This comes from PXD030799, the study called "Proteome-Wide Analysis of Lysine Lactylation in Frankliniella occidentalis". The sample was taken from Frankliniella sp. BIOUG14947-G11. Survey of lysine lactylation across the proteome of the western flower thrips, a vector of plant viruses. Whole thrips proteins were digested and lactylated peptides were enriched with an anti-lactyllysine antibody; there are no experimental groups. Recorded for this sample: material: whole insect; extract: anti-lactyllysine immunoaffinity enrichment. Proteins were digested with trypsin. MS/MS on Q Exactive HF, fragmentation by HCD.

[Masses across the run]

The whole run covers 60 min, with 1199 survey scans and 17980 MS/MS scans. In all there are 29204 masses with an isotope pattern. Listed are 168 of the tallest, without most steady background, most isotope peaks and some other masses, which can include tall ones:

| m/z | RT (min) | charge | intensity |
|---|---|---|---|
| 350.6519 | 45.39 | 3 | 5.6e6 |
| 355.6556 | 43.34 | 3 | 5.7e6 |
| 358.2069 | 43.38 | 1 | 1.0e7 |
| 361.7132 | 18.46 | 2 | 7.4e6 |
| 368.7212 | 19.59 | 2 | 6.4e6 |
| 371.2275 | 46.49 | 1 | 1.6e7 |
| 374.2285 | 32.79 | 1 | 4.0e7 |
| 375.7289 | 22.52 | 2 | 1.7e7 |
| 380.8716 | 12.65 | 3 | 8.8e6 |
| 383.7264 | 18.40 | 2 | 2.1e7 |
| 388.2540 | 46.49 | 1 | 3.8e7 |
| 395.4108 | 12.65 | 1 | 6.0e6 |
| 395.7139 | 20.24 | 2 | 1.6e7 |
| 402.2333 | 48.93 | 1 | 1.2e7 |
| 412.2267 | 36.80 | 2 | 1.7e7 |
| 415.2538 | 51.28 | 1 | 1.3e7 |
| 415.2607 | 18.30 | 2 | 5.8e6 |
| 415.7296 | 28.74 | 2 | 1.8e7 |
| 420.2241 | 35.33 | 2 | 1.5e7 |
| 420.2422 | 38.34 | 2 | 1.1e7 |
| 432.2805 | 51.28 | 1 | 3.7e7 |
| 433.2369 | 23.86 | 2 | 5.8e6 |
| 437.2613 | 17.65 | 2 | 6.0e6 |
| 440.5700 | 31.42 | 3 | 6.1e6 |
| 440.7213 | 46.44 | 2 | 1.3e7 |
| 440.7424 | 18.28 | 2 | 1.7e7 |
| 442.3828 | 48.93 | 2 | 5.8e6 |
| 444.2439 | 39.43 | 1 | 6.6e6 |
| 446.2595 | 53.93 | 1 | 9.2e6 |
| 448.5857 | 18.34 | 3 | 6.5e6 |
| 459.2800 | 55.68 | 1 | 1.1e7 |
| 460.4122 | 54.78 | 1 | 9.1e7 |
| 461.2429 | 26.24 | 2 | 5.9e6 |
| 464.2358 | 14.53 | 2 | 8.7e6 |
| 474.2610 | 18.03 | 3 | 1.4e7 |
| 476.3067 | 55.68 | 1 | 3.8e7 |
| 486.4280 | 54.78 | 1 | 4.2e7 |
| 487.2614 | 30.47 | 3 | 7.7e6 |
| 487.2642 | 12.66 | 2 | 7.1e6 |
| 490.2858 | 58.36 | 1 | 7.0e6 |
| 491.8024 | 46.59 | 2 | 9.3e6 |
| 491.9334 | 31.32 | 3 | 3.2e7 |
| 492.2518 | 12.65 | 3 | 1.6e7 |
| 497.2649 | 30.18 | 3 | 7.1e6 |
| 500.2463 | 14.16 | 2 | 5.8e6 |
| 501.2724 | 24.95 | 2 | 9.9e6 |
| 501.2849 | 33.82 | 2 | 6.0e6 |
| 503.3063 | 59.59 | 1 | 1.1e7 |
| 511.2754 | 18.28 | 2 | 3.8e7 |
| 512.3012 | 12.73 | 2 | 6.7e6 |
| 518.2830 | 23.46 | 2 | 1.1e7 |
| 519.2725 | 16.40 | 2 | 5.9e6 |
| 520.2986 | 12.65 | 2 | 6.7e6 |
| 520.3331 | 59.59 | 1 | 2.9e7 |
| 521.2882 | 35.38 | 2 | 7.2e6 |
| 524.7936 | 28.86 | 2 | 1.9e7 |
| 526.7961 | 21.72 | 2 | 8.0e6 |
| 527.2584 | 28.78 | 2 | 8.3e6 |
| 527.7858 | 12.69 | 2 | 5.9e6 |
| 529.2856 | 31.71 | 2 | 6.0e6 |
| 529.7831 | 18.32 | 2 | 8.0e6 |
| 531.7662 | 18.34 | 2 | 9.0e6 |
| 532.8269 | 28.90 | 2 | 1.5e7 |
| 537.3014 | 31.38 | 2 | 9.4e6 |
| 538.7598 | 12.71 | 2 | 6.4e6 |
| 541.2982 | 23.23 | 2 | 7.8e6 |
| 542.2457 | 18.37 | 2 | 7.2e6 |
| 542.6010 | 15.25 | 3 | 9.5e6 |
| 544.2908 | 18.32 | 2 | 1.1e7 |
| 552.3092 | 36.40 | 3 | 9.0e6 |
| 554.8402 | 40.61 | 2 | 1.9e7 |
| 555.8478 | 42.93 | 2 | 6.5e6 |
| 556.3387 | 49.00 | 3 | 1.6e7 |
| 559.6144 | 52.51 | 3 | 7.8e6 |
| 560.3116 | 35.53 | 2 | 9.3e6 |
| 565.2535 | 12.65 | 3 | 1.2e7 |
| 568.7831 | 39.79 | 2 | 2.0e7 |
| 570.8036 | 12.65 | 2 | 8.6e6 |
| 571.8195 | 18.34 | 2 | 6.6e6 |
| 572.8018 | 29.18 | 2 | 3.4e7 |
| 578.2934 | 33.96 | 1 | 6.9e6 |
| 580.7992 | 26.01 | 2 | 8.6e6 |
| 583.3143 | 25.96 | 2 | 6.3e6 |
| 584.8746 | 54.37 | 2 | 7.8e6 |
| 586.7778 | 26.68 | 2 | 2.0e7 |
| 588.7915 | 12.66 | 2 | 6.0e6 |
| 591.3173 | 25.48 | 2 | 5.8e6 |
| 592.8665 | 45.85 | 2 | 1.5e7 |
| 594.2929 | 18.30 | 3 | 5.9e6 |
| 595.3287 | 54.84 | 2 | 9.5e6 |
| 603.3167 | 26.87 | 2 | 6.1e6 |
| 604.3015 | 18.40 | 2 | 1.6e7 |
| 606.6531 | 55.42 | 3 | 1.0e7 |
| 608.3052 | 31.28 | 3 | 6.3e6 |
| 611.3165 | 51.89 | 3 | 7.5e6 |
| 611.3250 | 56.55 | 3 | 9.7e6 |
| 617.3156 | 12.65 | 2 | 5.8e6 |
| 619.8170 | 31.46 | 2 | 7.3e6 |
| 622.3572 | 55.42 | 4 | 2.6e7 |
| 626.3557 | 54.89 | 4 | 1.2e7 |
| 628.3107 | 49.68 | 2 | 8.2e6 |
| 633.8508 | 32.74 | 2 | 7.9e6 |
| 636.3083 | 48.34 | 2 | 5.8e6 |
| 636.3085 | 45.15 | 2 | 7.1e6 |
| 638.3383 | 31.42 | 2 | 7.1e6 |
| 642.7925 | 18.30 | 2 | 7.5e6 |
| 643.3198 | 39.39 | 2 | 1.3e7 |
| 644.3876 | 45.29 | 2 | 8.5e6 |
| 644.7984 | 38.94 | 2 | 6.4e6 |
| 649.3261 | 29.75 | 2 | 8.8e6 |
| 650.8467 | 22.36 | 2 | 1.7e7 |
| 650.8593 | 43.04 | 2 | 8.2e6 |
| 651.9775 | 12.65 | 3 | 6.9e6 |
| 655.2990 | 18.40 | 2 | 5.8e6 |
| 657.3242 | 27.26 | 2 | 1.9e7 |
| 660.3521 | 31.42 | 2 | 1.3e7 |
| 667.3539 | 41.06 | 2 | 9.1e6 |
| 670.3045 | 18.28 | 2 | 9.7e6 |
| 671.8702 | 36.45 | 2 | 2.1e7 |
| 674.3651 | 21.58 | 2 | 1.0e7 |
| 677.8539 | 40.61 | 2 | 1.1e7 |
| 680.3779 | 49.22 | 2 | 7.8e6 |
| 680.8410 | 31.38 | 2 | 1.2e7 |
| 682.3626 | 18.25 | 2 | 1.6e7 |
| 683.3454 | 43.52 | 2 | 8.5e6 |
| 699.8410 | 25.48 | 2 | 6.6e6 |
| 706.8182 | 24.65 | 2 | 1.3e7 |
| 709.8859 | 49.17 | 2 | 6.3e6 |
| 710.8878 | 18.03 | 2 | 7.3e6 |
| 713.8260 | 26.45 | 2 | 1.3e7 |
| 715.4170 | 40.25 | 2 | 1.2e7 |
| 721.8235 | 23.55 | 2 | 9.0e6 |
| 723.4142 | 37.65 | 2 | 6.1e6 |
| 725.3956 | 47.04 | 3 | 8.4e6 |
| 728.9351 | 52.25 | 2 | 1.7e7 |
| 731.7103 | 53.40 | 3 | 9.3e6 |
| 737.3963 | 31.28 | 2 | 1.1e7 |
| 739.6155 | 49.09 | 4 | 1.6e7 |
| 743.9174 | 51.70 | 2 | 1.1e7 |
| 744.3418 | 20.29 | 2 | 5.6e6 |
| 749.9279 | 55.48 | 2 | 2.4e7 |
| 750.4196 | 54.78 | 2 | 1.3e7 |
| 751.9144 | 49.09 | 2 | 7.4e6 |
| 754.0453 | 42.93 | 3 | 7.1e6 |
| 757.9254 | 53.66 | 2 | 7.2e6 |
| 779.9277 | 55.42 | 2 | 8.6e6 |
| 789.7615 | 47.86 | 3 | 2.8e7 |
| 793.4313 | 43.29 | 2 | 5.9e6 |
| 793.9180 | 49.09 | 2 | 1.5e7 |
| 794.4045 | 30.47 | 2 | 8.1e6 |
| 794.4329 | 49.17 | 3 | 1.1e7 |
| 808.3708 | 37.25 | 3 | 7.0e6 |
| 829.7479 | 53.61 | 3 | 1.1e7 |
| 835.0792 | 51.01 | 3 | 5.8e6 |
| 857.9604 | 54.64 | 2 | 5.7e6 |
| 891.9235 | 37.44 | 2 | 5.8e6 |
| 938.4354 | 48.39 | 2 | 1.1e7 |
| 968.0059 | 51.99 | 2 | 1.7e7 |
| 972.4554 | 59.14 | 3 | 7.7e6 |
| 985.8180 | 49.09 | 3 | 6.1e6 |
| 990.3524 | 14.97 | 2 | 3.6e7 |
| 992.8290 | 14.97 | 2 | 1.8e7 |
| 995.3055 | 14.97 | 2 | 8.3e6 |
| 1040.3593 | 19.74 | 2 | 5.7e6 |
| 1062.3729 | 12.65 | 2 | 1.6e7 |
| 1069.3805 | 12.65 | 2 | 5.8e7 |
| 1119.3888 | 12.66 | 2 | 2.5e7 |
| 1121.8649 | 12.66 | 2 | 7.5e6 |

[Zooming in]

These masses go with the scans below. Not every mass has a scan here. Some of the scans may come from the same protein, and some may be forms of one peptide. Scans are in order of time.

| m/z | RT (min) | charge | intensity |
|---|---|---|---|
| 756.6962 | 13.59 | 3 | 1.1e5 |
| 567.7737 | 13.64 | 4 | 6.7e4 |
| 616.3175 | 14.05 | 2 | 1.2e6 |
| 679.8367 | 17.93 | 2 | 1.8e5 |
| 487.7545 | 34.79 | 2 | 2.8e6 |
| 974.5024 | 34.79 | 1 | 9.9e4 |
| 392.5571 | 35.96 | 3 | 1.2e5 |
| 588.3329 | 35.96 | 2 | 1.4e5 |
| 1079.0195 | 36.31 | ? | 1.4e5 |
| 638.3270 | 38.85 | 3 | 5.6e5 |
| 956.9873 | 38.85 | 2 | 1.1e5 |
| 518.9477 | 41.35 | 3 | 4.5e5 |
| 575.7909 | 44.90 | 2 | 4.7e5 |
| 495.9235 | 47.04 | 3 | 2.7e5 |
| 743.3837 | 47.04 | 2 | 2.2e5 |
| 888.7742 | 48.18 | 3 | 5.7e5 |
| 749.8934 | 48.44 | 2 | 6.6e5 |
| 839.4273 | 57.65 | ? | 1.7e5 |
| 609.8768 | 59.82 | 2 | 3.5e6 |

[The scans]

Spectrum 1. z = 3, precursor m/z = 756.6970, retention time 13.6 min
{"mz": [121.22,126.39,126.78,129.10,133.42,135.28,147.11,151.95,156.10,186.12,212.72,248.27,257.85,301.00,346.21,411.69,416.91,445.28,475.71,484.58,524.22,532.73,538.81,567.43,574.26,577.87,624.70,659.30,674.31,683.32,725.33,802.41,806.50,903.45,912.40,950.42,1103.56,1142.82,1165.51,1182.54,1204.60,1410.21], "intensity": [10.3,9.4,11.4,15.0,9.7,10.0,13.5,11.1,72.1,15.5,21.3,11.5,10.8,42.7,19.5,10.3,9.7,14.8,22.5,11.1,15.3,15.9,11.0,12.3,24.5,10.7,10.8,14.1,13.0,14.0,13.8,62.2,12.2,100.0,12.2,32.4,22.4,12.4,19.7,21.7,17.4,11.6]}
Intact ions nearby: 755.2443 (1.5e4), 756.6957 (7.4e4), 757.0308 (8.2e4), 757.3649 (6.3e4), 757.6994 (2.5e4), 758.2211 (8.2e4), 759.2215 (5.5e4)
Annotation:
mz,ion
147.11,y1
346.21,y3
445.28,y4
802.41,y8
903.45,y9
1103.56,y10
1204.60,y11
659.30,b6
411.69,b7++
950.42,b8
475.71,b8++
532.73,b9++
1165.51,b10
683.32,b11++
912.40,b16++
129.10,y1-H2O
524.22,b9-NH3++
574.26,b10-H2O++
674.31,b11-H2O++
725.33,b12-NH3++
186.12,a2
Proposed sequence: NVHHGNYQNTK[Lactyl]TGGQDVAQK [0.90]
Source protein: Hexamerin (KUF71_010212, A0AAE1HGS4, Frankliniella fusca)

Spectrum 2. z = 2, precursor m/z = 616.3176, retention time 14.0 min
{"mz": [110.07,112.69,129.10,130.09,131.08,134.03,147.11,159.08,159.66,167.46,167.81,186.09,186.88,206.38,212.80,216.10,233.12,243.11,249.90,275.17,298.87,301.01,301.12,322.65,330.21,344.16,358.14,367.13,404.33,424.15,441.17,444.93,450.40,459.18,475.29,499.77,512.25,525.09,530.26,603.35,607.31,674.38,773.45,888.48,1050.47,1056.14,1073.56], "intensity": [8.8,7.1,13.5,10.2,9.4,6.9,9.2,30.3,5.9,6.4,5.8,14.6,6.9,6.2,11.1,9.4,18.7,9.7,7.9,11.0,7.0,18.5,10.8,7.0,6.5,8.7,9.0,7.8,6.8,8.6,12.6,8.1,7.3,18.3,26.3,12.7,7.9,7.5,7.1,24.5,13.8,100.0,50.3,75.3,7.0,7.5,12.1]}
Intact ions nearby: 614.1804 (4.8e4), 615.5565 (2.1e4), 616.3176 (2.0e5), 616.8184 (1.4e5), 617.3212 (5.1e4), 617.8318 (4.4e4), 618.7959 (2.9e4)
Annotation:
mz,ion
147.11,y1
275.17,y2
475.29,y3
603.35,y4
674.38,y5
773.45,y6
888.48,y7
1073.56,y9
159.08,b2
216.10,b3
344.16,b4
459.18,b5
129.10,y1-H2O
130.09,y1-NH3
499.77,y8-H2O++
441.17,b5-H2O
131.08,a2
607.31,precursor-H2O++
186.09,internal-GQ
243.11,internal-GGQ
301.12,internal-GQD
358.14,internal-GGQD
Proposed sequence: TGGQDVAQK[Lactyl]QK [0.90]
Source protein: Hexamerin (KUF71_010212, A0AAE1HGS4, Frankliniella fusca)

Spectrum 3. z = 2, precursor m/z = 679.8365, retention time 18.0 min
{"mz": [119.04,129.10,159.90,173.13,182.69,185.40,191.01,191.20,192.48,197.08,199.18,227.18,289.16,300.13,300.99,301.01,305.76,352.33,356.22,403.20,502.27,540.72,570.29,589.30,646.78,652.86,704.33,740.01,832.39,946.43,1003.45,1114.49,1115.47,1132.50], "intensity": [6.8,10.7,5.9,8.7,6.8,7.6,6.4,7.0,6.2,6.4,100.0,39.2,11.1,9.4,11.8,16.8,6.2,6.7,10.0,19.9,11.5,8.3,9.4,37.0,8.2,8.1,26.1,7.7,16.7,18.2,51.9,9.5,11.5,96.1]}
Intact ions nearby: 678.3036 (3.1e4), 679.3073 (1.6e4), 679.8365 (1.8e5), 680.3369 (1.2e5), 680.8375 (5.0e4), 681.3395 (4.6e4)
Annotation:
mz,ion
289.16,y2
403.20,y3
502.27,y4
589.30,y5
704.33,y6
832.39,y7
946.43,y8
1003.45,y9
1132.50,y10
227.18,b2
356.22,b3
1114.49,y10-H2O
1115.47,y10-NH3
199.18,a2
300.13,internal-GNQ
Proposed sequence: IIEGNQDSVNNR [0.99]
Source protein: Hexamerin (KUF71_010212, A0AAE1HGS4, Frankliniella fusca)

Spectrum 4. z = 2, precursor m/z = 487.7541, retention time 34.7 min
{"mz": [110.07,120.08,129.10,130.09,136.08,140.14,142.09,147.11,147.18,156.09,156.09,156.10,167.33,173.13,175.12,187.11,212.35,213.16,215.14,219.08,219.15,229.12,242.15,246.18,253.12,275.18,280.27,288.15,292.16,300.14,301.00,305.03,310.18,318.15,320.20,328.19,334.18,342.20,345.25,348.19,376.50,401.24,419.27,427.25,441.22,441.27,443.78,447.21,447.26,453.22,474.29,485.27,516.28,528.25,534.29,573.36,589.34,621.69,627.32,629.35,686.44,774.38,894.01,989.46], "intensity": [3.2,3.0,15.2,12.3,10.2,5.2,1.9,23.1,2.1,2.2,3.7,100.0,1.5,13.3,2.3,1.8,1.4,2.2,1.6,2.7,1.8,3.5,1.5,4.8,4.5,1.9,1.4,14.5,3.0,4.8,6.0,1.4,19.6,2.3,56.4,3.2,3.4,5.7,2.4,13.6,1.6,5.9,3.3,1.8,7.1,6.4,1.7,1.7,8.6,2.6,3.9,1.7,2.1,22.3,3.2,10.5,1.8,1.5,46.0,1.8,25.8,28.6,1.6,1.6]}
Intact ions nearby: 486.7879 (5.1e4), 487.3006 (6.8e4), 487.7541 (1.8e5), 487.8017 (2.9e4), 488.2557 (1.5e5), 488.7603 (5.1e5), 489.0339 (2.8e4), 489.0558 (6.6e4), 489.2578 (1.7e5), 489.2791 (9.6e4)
Annotation:
mz,ion
147.11,y1
310.18,y2
441.22,y3
528.25,y4
627.32,y5
774.38,y6
348.19,b2
447.26,b3
534.29,b4
129.10,y1-H2O
130.09,y1-NH3
292.16,y2-H2O
516.28,b4-H2O
173.13,a1
320.20,a2
419.27,a3
187.11,internal-VS
219.08,internal-SM
300.14,internal-VSM-H2O
318.15,internal-VSM
334.18,internal-FVS
120.08,immonium F
136.08,immonium Y
Proposed sequence: K[Lactyl]FVSMYK [0.90]
Source protein: Hexamerin (KUF71_010212, A0AAE1HGS4, Frankliniella fusca)

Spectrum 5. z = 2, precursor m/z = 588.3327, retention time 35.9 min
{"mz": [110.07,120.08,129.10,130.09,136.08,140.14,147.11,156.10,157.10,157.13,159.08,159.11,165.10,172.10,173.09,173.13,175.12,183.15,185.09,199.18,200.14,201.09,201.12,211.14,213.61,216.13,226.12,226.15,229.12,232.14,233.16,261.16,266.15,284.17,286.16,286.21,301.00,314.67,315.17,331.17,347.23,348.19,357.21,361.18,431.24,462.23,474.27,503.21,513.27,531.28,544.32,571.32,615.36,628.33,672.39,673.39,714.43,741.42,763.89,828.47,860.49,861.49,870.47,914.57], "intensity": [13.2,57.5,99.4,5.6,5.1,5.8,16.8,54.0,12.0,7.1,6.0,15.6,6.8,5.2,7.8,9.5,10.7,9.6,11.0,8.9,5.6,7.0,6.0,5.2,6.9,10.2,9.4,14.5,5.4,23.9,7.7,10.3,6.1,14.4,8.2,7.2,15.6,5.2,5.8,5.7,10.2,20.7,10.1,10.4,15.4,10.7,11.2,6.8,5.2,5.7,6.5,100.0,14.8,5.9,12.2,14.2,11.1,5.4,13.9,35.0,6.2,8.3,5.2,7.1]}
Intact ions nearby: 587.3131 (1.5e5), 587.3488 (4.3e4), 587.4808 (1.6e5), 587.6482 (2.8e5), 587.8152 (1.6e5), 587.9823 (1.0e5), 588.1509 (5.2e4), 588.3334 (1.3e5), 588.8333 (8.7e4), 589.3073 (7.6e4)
Annotation:
mz,ion
147.11,y1
284.17,y2
431.24,y3
544.32,y4
615.36,y5
714.43,y6
828.47,y7
348.19,b2
462.23,b3
129.10,y1-H2O
130.09,y1-NH3
331.17,b2-NH3
110.07,immonium H
120.08,immonium F
Proposed sequence: FK[Lactyl]NVAIFHK [0.90]
Source protein: Hexamerin (KUF71_010212, A0AAE1HGS4, Frankliniella fusca)

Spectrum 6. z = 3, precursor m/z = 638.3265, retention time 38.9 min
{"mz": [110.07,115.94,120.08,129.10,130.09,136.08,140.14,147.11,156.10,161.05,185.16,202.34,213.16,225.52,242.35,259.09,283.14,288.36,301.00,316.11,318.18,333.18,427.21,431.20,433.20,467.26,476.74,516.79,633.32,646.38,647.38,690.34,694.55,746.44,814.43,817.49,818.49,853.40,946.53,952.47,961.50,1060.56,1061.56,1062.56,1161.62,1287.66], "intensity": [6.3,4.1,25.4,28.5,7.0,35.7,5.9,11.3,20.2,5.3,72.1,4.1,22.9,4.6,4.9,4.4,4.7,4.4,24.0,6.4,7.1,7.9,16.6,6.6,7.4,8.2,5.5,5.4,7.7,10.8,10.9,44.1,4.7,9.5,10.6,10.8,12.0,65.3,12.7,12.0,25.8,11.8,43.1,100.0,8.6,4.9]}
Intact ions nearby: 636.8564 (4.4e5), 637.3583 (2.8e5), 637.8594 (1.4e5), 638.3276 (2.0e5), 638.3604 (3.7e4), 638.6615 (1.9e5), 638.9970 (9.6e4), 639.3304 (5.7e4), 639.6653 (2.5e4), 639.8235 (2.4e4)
Annotation:
mz,ion
147.11,y1
318.18,y3
433.20,y4
633.32,y5
690.34,y6
853.40,y7
427.21,y7++
952.47,y8
476.74,y8++
814.43,b8
961.50,b9
1060.56,b10
129.10,y1-H2O
130.09,y1-NH3
120.08,immonium F
136.08,immonium Y
Proposed sequence: IKEAIDSGFVYGK[Lactyl]DGNK [0.90]
Source protein: Hexamerin (KUF71_010212, A0AAE1HGS4, Frankliniella fusca)

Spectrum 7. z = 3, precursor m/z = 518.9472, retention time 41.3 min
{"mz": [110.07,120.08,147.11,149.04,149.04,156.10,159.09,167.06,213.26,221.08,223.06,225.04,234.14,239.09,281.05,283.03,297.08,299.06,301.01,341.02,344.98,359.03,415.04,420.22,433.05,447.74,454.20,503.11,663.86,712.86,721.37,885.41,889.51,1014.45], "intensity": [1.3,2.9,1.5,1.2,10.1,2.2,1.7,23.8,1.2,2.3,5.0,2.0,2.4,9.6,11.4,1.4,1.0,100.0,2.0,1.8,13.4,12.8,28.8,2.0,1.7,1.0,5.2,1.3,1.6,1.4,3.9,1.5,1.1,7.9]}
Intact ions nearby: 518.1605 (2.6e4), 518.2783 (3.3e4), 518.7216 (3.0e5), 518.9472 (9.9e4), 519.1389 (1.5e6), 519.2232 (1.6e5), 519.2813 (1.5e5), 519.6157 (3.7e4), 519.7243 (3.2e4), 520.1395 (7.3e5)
Annotation:
mz,ion
147.11,y1
234.14,y2
420.22,y3
663.86,y10++
721.37,y11++
447.74,b7++
712.86,y11-NH3++
110.07,immonium H
159.09,immonium W
Proposed sequence: IDTHLNK[Lactyl]QLWSK [0.40]
Source protein: Large ribosomal subunit protein eL31 (LOC113217889, A0A6J1TLV1, Frankliniella occidentalis), if the peptide is right

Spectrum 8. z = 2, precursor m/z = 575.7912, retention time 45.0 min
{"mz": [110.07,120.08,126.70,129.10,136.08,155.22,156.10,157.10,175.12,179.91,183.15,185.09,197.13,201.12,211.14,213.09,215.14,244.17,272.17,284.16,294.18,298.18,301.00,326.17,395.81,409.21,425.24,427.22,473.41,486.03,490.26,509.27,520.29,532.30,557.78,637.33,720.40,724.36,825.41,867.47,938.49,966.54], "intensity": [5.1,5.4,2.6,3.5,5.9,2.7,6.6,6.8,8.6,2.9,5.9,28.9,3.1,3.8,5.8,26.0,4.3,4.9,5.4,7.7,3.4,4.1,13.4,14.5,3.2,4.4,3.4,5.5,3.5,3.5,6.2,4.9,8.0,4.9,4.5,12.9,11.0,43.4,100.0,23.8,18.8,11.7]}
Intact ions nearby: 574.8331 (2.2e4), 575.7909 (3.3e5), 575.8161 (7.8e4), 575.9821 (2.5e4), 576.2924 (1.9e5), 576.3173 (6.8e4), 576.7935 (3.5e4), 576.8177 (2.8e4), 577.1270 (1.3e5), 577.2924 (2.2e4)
Annotation:
mz,ion
175.12,y1
490.26,y3
637.33,y4
724.36,y5
825.41,y6
938.49,y7
213.09,b2
326.17,b3
427.22,b4
509.27,y8-H2O++
409.21,b4-H2O
185.09,a2
298.18,a3
183.15,internal-PI-CO
197.13,internal-IT-H2O
211.14,internal-PI
215.14,internal-IT
120.08,immonium F
Proposed sequence: DPITSFK[Lactyl]DR [0.90]
Source protein: Pyruvate dehydrogenase E1 component subunit alpha (LOC113210289, A0A6J1SRQ8, Frankliniella occidentalis)

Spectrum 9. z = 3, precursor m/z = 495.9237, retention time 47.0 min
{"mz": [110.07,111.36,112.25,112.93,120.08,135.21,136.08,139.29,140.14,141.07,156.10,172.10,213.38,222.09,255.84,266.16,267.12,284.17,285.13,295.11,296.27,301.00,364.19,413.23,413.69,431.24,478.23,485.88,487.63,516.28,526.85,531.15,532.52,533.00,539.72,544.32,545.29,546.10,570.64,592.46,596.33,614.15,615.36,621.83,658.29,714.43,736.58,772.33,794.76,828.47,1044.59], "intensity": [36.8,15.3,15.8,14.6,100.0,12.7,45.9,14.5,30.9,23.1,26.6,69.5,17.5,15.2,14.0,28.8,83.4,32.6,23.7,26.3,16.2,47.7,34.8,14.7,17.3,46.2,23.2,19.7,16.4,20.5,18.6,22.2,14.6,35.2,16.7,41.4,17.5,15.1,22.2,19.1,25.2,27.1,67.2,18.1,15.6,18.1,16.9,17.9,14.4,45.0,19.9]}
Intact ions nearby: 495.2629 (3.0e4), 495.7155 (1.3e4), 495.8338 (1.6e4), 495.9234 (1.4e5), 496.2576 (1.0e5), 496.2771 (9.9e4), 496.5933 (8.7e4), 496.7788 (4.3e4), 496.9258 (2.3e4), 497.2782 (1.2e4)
Compared with scan 5, the neutral mass is about 310.10 Da heavier. The peaks in common include that scan's y2, y3, y4, y5, y6 and y7. Shifted by that mass: scan 5's b2 to 658.29 (b4 here), b3 to 772.33 (b5 here).
Annotation:
mz,ion
284.17,y2
431.24,y3
544.32,y4
615.36,y5
714.43,y6
828.47,y7
658.29,b4
772.33,b5
266.16,y2-H2O
413.23,y3-H2O
110.07,immonium H
120.08,immonium F
136.08,immonium Y
Proposed sequence: M[Oxidation]YFK[Lactyl]NVAIFHK [0.85]
Source protein: Hexamerin (KUF71_010212, A0AAE1HGS4, Frankliniella fusca)

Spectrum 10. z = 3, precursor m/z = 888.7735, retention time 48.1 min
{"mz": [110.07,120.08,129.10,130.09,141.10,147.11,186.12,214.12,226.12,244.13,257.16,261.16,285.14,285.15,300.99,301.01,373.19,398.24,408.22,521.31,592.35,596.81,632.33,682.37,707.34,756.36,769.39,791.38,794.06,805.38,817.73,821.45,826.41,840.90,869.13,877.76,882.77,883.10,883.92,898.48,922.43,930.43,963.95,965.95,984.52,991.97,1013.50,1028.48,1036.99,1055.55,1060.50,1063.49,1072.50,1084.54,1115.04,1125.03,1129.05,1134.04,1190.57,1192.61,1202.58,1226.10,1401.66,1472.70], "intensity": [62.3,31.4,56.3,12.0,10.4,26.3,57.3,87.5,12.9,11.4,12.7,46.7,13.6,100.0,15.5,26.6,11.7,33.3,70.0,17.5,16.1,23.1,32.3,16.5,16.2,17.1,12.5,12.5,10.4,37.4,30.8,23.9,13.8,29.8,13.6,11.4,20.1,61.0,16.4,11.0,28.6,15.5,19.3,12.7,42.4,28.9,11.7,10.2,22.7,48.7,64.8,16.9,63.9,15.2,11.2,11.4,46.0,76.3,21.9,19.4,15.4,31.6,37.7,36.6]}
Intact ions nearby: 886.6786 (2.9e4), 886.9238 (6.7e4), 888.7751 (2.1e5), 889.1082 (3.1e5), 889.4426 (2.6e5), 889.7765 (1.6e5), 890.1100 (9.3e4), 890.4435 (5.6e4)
Annotation:
mz,ion
147.11,y1
261.16,y2
408.22,y3
991.97,y16++
1060.50,y17++
1134.04,y18++
1190.57,y19++
794.06,y19+++
1226.10,y20++
817.73,y20+++
214.12,b2
285.15,b3
398.24,b4
682.37,b6
1129.05,b19++
1202.58,b20++
129.10,y1-H2O
130.09,y1-NH3
244.13,y2-NH3
1125.03,y18-H2O++
707.34,b12-H2O++
186.12,a2
257.16,a3
882.77,precursor-H2O+++
883.10,precursor-NH3+++
110.07,immonium H
120.08,immonium F
Proposed sequence: NVAIFHK[hydroxyisobutyryl]DFSDAHAYNQIVFNK [0.35]
Source protein: Hexamerin (KUF71_010212, A0AAE1HGS4, Frankliniella fusca), if the peptide is right

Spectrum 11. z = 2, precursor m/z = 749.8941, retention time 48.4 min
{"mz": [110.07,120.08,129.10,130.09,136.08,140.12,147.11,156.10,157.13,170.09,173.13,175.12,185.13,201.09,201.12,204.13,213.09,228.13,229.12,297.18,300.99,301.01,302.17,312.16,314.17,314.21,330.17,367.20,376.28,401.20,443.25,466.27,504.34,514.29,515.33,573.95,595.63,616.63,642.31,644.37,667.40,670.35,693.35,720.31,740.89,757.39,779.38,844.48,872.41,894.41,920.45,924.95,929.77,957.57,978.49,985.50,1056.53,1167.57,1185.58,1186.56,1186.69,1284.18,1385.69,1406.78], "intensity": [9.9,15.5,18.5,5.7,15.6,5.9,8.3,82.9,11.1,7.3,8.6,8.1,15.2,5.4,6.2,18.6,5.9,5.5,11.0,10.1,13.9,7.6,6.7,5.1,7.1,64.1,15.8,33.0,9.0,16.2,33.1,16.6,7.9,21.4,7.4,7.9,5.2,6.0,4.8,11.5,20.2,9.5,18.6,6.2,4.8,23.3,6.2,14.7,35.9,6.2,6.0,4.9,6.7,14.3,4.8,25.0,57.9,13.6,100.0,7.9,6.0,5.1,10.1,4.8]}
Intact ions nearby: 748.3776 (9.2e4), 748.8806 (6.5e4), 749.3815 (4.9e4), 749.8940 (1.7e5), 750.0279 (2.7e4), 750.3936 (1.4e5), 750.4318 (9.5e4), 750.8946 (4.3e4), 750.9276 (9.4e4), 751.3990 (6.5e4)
Annotation:
mz,ion
147.11,y1
204.13,y2
367.20,y3
466.27,y4
670.35,y6
757.39,y7
872.41,y8
985.50,y9
1056.53,y10
1185.58,y11
1385.69,y12
693.35,y12++
314.21,b2
443.25,b3
514.29,b4
129.10,y1-H2O
130.09,y1-NH3
1167.57,y11-H2O
297.18,b2-NH3
157.13,internal-AI-CO
185.13,internal-AI
201.09,internal-EA
201.12,internal-ID-CO
229.12,internal-ID
302.17,internal-K[Lactyl]E-CO
312.16,internal-K[Lactyl]E-H2O
314.17,internal-EAI
330.17,internal-K[Lactyl]E
401.20,internal-K[Lactyl]EA
120.08,immonium F
136.08,immonium Y
Proposed sequence: IK[Lactyl]EAIDSGFVYGK [0.90]
Source protein: Hexamerin (KUF71_010212, A0AAE1HGS4, Frankliniella fusca)

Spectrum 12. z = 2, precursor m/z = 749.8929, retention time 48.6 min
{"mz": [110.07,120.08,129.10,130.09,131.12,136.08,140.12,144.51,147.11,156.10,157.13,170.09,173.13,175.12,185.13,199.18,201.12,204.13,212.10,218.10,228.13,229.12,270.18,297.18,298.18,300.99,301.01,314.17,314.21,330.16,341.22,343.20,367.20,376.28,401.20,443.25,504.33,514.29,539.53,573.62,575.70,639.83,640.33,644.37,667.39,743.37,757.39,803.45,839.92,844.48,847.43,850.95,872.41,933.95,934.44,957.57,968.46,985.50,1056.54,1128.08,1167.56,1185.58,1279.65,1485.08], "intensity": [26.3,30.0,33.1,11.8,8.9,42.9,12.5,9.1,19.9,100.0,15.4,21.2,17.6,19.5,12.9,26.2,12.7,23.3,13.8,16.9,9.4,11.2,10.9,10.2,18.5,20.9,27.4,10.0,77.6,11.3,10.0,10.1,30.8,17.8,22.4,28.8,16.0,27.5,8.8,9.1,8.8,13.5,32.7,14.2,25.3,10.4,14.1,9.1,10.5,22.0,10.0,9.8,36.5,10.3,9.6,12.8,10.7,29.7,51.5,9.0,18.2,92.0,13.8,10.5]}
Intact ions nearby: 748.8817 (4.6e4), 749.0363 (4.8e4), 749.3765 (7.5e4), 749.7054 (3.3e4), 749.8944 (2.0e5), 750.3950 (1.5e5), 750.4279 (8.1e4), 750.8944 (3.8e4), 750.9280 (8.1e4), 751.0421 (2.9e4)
Same precursor as scan 11 and at about the same time. Shared peaks include scan 11's y1, y2, y3, y7, y8, y9, y10 and y11.
Annotation:
mz,ion
147.11,y1
204.13,y2
367.20,y3
757.39,y7
872.41,y8
985.50,y9
1056.54,y10
1185.58,y11
314.21,b2
443.25,b3
514.29,b4
129.10,y1-H2O
130.09,y1-NH3
1167.56,y11-H2O
297.18,b2-NH3
157.13,internal-AI-CO
185.13,internal-AI
201.12,internal-ID-CO
229.12,internal-ID
314.17,internal-EAI
330.16,internal-K[Lactyl]E
401.20,internal-K[Lactyl]EA
120.08,immonium F
136.08,immonium Y
Proposed sequence: IK[Lactyl]EAIDSGFVYGK [0.90]
Source protein: Hexamerin (KUF71_010212, A0AAE1HGS4, Frankliniella fusca)

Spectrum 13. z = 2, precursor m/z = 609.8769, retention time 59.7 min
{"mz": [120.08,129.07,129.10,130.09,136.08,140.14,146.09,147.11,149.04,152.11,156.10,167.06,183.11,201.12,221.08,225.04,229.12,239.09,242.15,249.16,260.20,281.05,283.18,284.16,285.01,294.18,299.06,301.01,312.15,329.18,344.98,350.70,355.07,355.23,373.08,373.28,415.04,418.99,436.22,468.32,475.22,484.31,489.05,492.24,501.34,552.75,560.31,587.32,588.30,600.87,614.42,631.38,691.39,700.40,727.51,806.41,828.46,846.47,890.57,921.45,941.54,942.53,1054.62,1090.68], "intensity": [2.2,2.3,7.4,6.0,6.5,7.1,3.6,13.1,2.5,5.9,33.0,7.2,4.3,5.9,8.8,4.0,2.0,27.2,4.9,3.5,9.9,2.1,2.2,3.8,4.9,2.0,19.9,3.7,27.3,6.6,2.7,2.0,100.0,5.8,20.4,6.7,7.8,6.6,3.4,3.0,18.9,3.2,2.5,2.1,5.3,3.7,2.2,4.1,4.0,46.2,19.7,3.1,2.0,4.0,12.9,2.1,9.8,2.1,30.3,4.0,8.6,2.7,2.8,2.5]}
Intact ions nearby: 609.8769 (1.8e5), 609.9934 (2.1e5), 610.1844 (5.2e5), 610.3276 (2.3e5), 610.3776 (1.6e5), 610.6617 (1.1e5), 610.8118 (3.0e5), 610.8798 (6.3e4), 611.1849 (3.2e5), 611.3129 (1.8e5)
Annotation:
mz,ion
147.11,y1
260.20,y2
373.28,y3
501.34,y4
614.42,y5
727.51,y6
890.57,y7
1090.68,y8
329.18,b2
492.24,b3
846.47,b6
129.10,y1-H2O
130.09,y1-NH3
484.31,y4-NH3
312.15,b2-NH3
475.22,b3-NH3
587.32,b4-H2O
588.30,b4-NH3
700.40,b5-H2O
350.70,b5-H2O++
828.46,b6-H2O
941.54,b7-H2O
942.53,b7-NH3
1054.62,b8-H2O
600.87,precursor-H2O++
242.15,internal-LQ
355.23,internal-ILQ
468.32,internal-ILQL
136.08,immonium Y
Proposed sequence: QK[Lactyl]YILQLLK [0.90]
Source protein: Hexamerin (KUF71_010212, A0AAE1HGS4, Frankliniella fusca)

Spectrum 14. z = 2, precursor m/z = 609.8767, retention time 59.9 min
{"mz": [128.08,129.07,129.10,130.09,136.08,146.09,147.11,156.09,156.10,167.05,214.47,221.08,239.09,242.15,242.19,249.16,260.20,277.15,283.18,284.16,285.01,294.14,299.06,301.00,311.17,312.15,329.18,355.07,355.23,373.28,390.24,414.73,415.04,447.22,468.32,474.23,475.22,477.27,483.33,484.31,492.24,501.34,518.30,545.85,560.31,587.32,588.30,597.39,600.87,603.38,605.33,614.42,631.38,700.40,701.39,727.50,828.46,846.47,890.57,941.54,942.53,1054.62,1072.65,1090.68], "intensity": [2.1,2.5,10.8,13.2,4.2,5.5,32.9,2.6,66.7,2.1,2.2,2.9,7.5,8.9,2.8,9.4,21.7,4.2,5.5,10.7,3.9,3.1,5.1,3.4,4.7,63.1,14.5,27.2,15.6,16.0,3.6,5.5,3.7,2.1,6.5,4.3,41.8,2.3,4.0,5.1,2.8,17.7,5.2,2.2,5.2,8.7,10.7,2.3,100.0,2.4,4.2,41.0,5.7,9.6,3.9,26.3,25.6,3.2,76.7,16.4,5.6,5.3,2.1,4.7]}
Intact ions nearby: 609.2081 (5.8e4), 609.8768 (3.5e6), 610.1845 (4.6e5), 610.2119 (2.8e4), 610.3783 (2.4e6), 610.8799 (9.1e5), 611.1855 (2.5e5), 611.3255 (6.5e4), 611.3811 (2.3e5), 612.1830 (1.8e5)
The same precursor as scan 13 and at about the same time. The peaks in common include that scan's y1, y2, y3, y4, y5, y6, y7 and y8.
Annotation:
mz,ion
147.11,y1
260.20,y2
373.28,y3
501.34,y4
614.42,y5
727.50,y6
890.57,y7
1090.68,y8
545.85,y8++
329.18,b2
492.24,b3
605.33,b4
846.47,b6
1072.65,b8
129.10,y1-H2O
130.09,y1-NH3
242.19,y2-H2O
483.33,y4-H2O
484.31,y4-NH3
597.39,y5-NH3
311.17,b2-H2O
312.15,b2-NH3
474.23,b3-H2O
475.22,b3-NH3
587.32,b4-H2O
588.30,b4-NH3
700.40,b5-H2O
701.39,b5-NH3
828.46,b6-H2O
414.73,b6-H2O++
941.54,b7-H2O
942.53,b7-NH3
1054.62,b8-H2O
600.87,precursor-H2O++
242.15,internal-LQ
249.16,internal-YI-CO
277.15,internal-YI
355.23,internal-ILQ
390.24,internal-YIL
468.32,internal-ILQL
477.27,internal-K[Lactyl]YI
518.30,internal-YILQ
136.08,immonium Y
Proposed sequence: QK[Lactyl]YILQLLK [0.90]
Source protein: Hexamerin (KUF71_010212, A0AAE1HGS4, Frankliniella fusca)

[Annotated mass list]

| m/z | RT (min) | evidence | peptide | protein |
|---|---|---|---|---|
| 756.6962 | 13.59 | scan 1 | NVHHGNYQNTK[Lactyl]TGGQDVAQK | Hexamerin (A0AAE1HGS4) |
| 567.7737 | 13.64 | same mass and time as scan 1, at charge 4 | NVHHGNYQNTK[Lactyl]TGGQDVAQK | Hexamerin (A0AAE1HGS4) |
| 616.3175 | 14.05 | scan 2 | TGGQDVAQK[Lactyl]QK | Hexamerin (A0AAE1HGS4) |
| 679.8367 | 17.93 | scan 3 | IIEGNQDSVNNR | Hexamerin (A0AAE1HGS4) |
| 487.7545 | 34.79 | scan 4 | K[Lactyl]FVSMYK | Hexamerin (A0AAE1HGS4) |
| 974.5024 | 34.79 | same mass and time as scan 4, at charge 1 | K[Lactyl]FVSMYK | Hexamerin (A0AAE1HGS4) |
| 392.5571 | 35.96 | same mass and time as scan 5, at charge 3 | FK[Lactyl]NVAIFHK | Hexamerin (A0AAE1HGS4) |
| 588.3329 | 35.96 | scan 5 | FK[Lactyl]NVAIFHK | Hexamerin (A0AAE1HGS4) |
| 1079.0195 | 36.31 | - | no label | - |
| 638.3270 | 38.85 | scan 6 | IKEAIDSGFVYGK[Lactyl]DGNK | Hexamerin (A0AAE1HGS4) |
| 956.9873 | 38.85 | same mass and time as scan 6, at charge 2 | IKEAIDSGFVYGK[Lactyl]DGNK | Hexamerin (A0AAE1HGS4) |
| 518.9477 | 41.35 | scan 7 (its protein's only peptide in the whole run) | IDTHLNK[Lactyl]QLWSK (only a guess) | Large ribosomal subunit protein eL31 (A0A6J1TLV1), if the peptide is right (rests on one peptide) |
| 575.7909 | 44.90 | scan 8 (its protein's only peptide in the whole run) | DPITSFK[Lactyl]DR | Pyruvate dehydrogenase E1 component subunit alpha (A0A6J1SRQ8) (rests on one peptide) |
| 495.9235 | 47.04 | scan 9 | M[Oxidation]YFK[Lactyl]NVAIFHK | Hexamerin (A0AAE1HGS4) |
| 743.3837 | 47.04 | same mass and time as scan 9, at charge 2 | M[Oxidation]YFK[Lactyl]NVAIFHK | Hexamerin (A0AAE1HGS4) |
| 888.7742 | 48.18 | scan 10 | NVAIFHK[hydroxyisobutyryl]DFSDAHAYNQIVFNK (only a guess) | Hexamerin (A0AAE1HGS4), if the peptide is right |
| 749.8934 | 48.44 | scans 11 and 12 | IK[Lactyl]EAIDSGFVYGK | Hexamerin (A0AAE1HGS4) |
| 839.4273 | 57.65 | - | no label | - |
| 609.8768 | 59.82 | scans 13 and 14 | QK[Lactyl]YILQLLK | Hexamerin (A0AAE1HGS4) |

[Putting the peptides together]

- Scans 1, 2, 3, 4, 5, 6, 9, 11, 12, 13 and 14: 9 peptides of Hexamerin (KUF71_010212, A0AAE1HGS4, Frankliniella fusca). These scans cover residues 114-142, 177-183, 419-435, 451-462 and 767-777 of its 829 residues. Scan 10 may belong here too.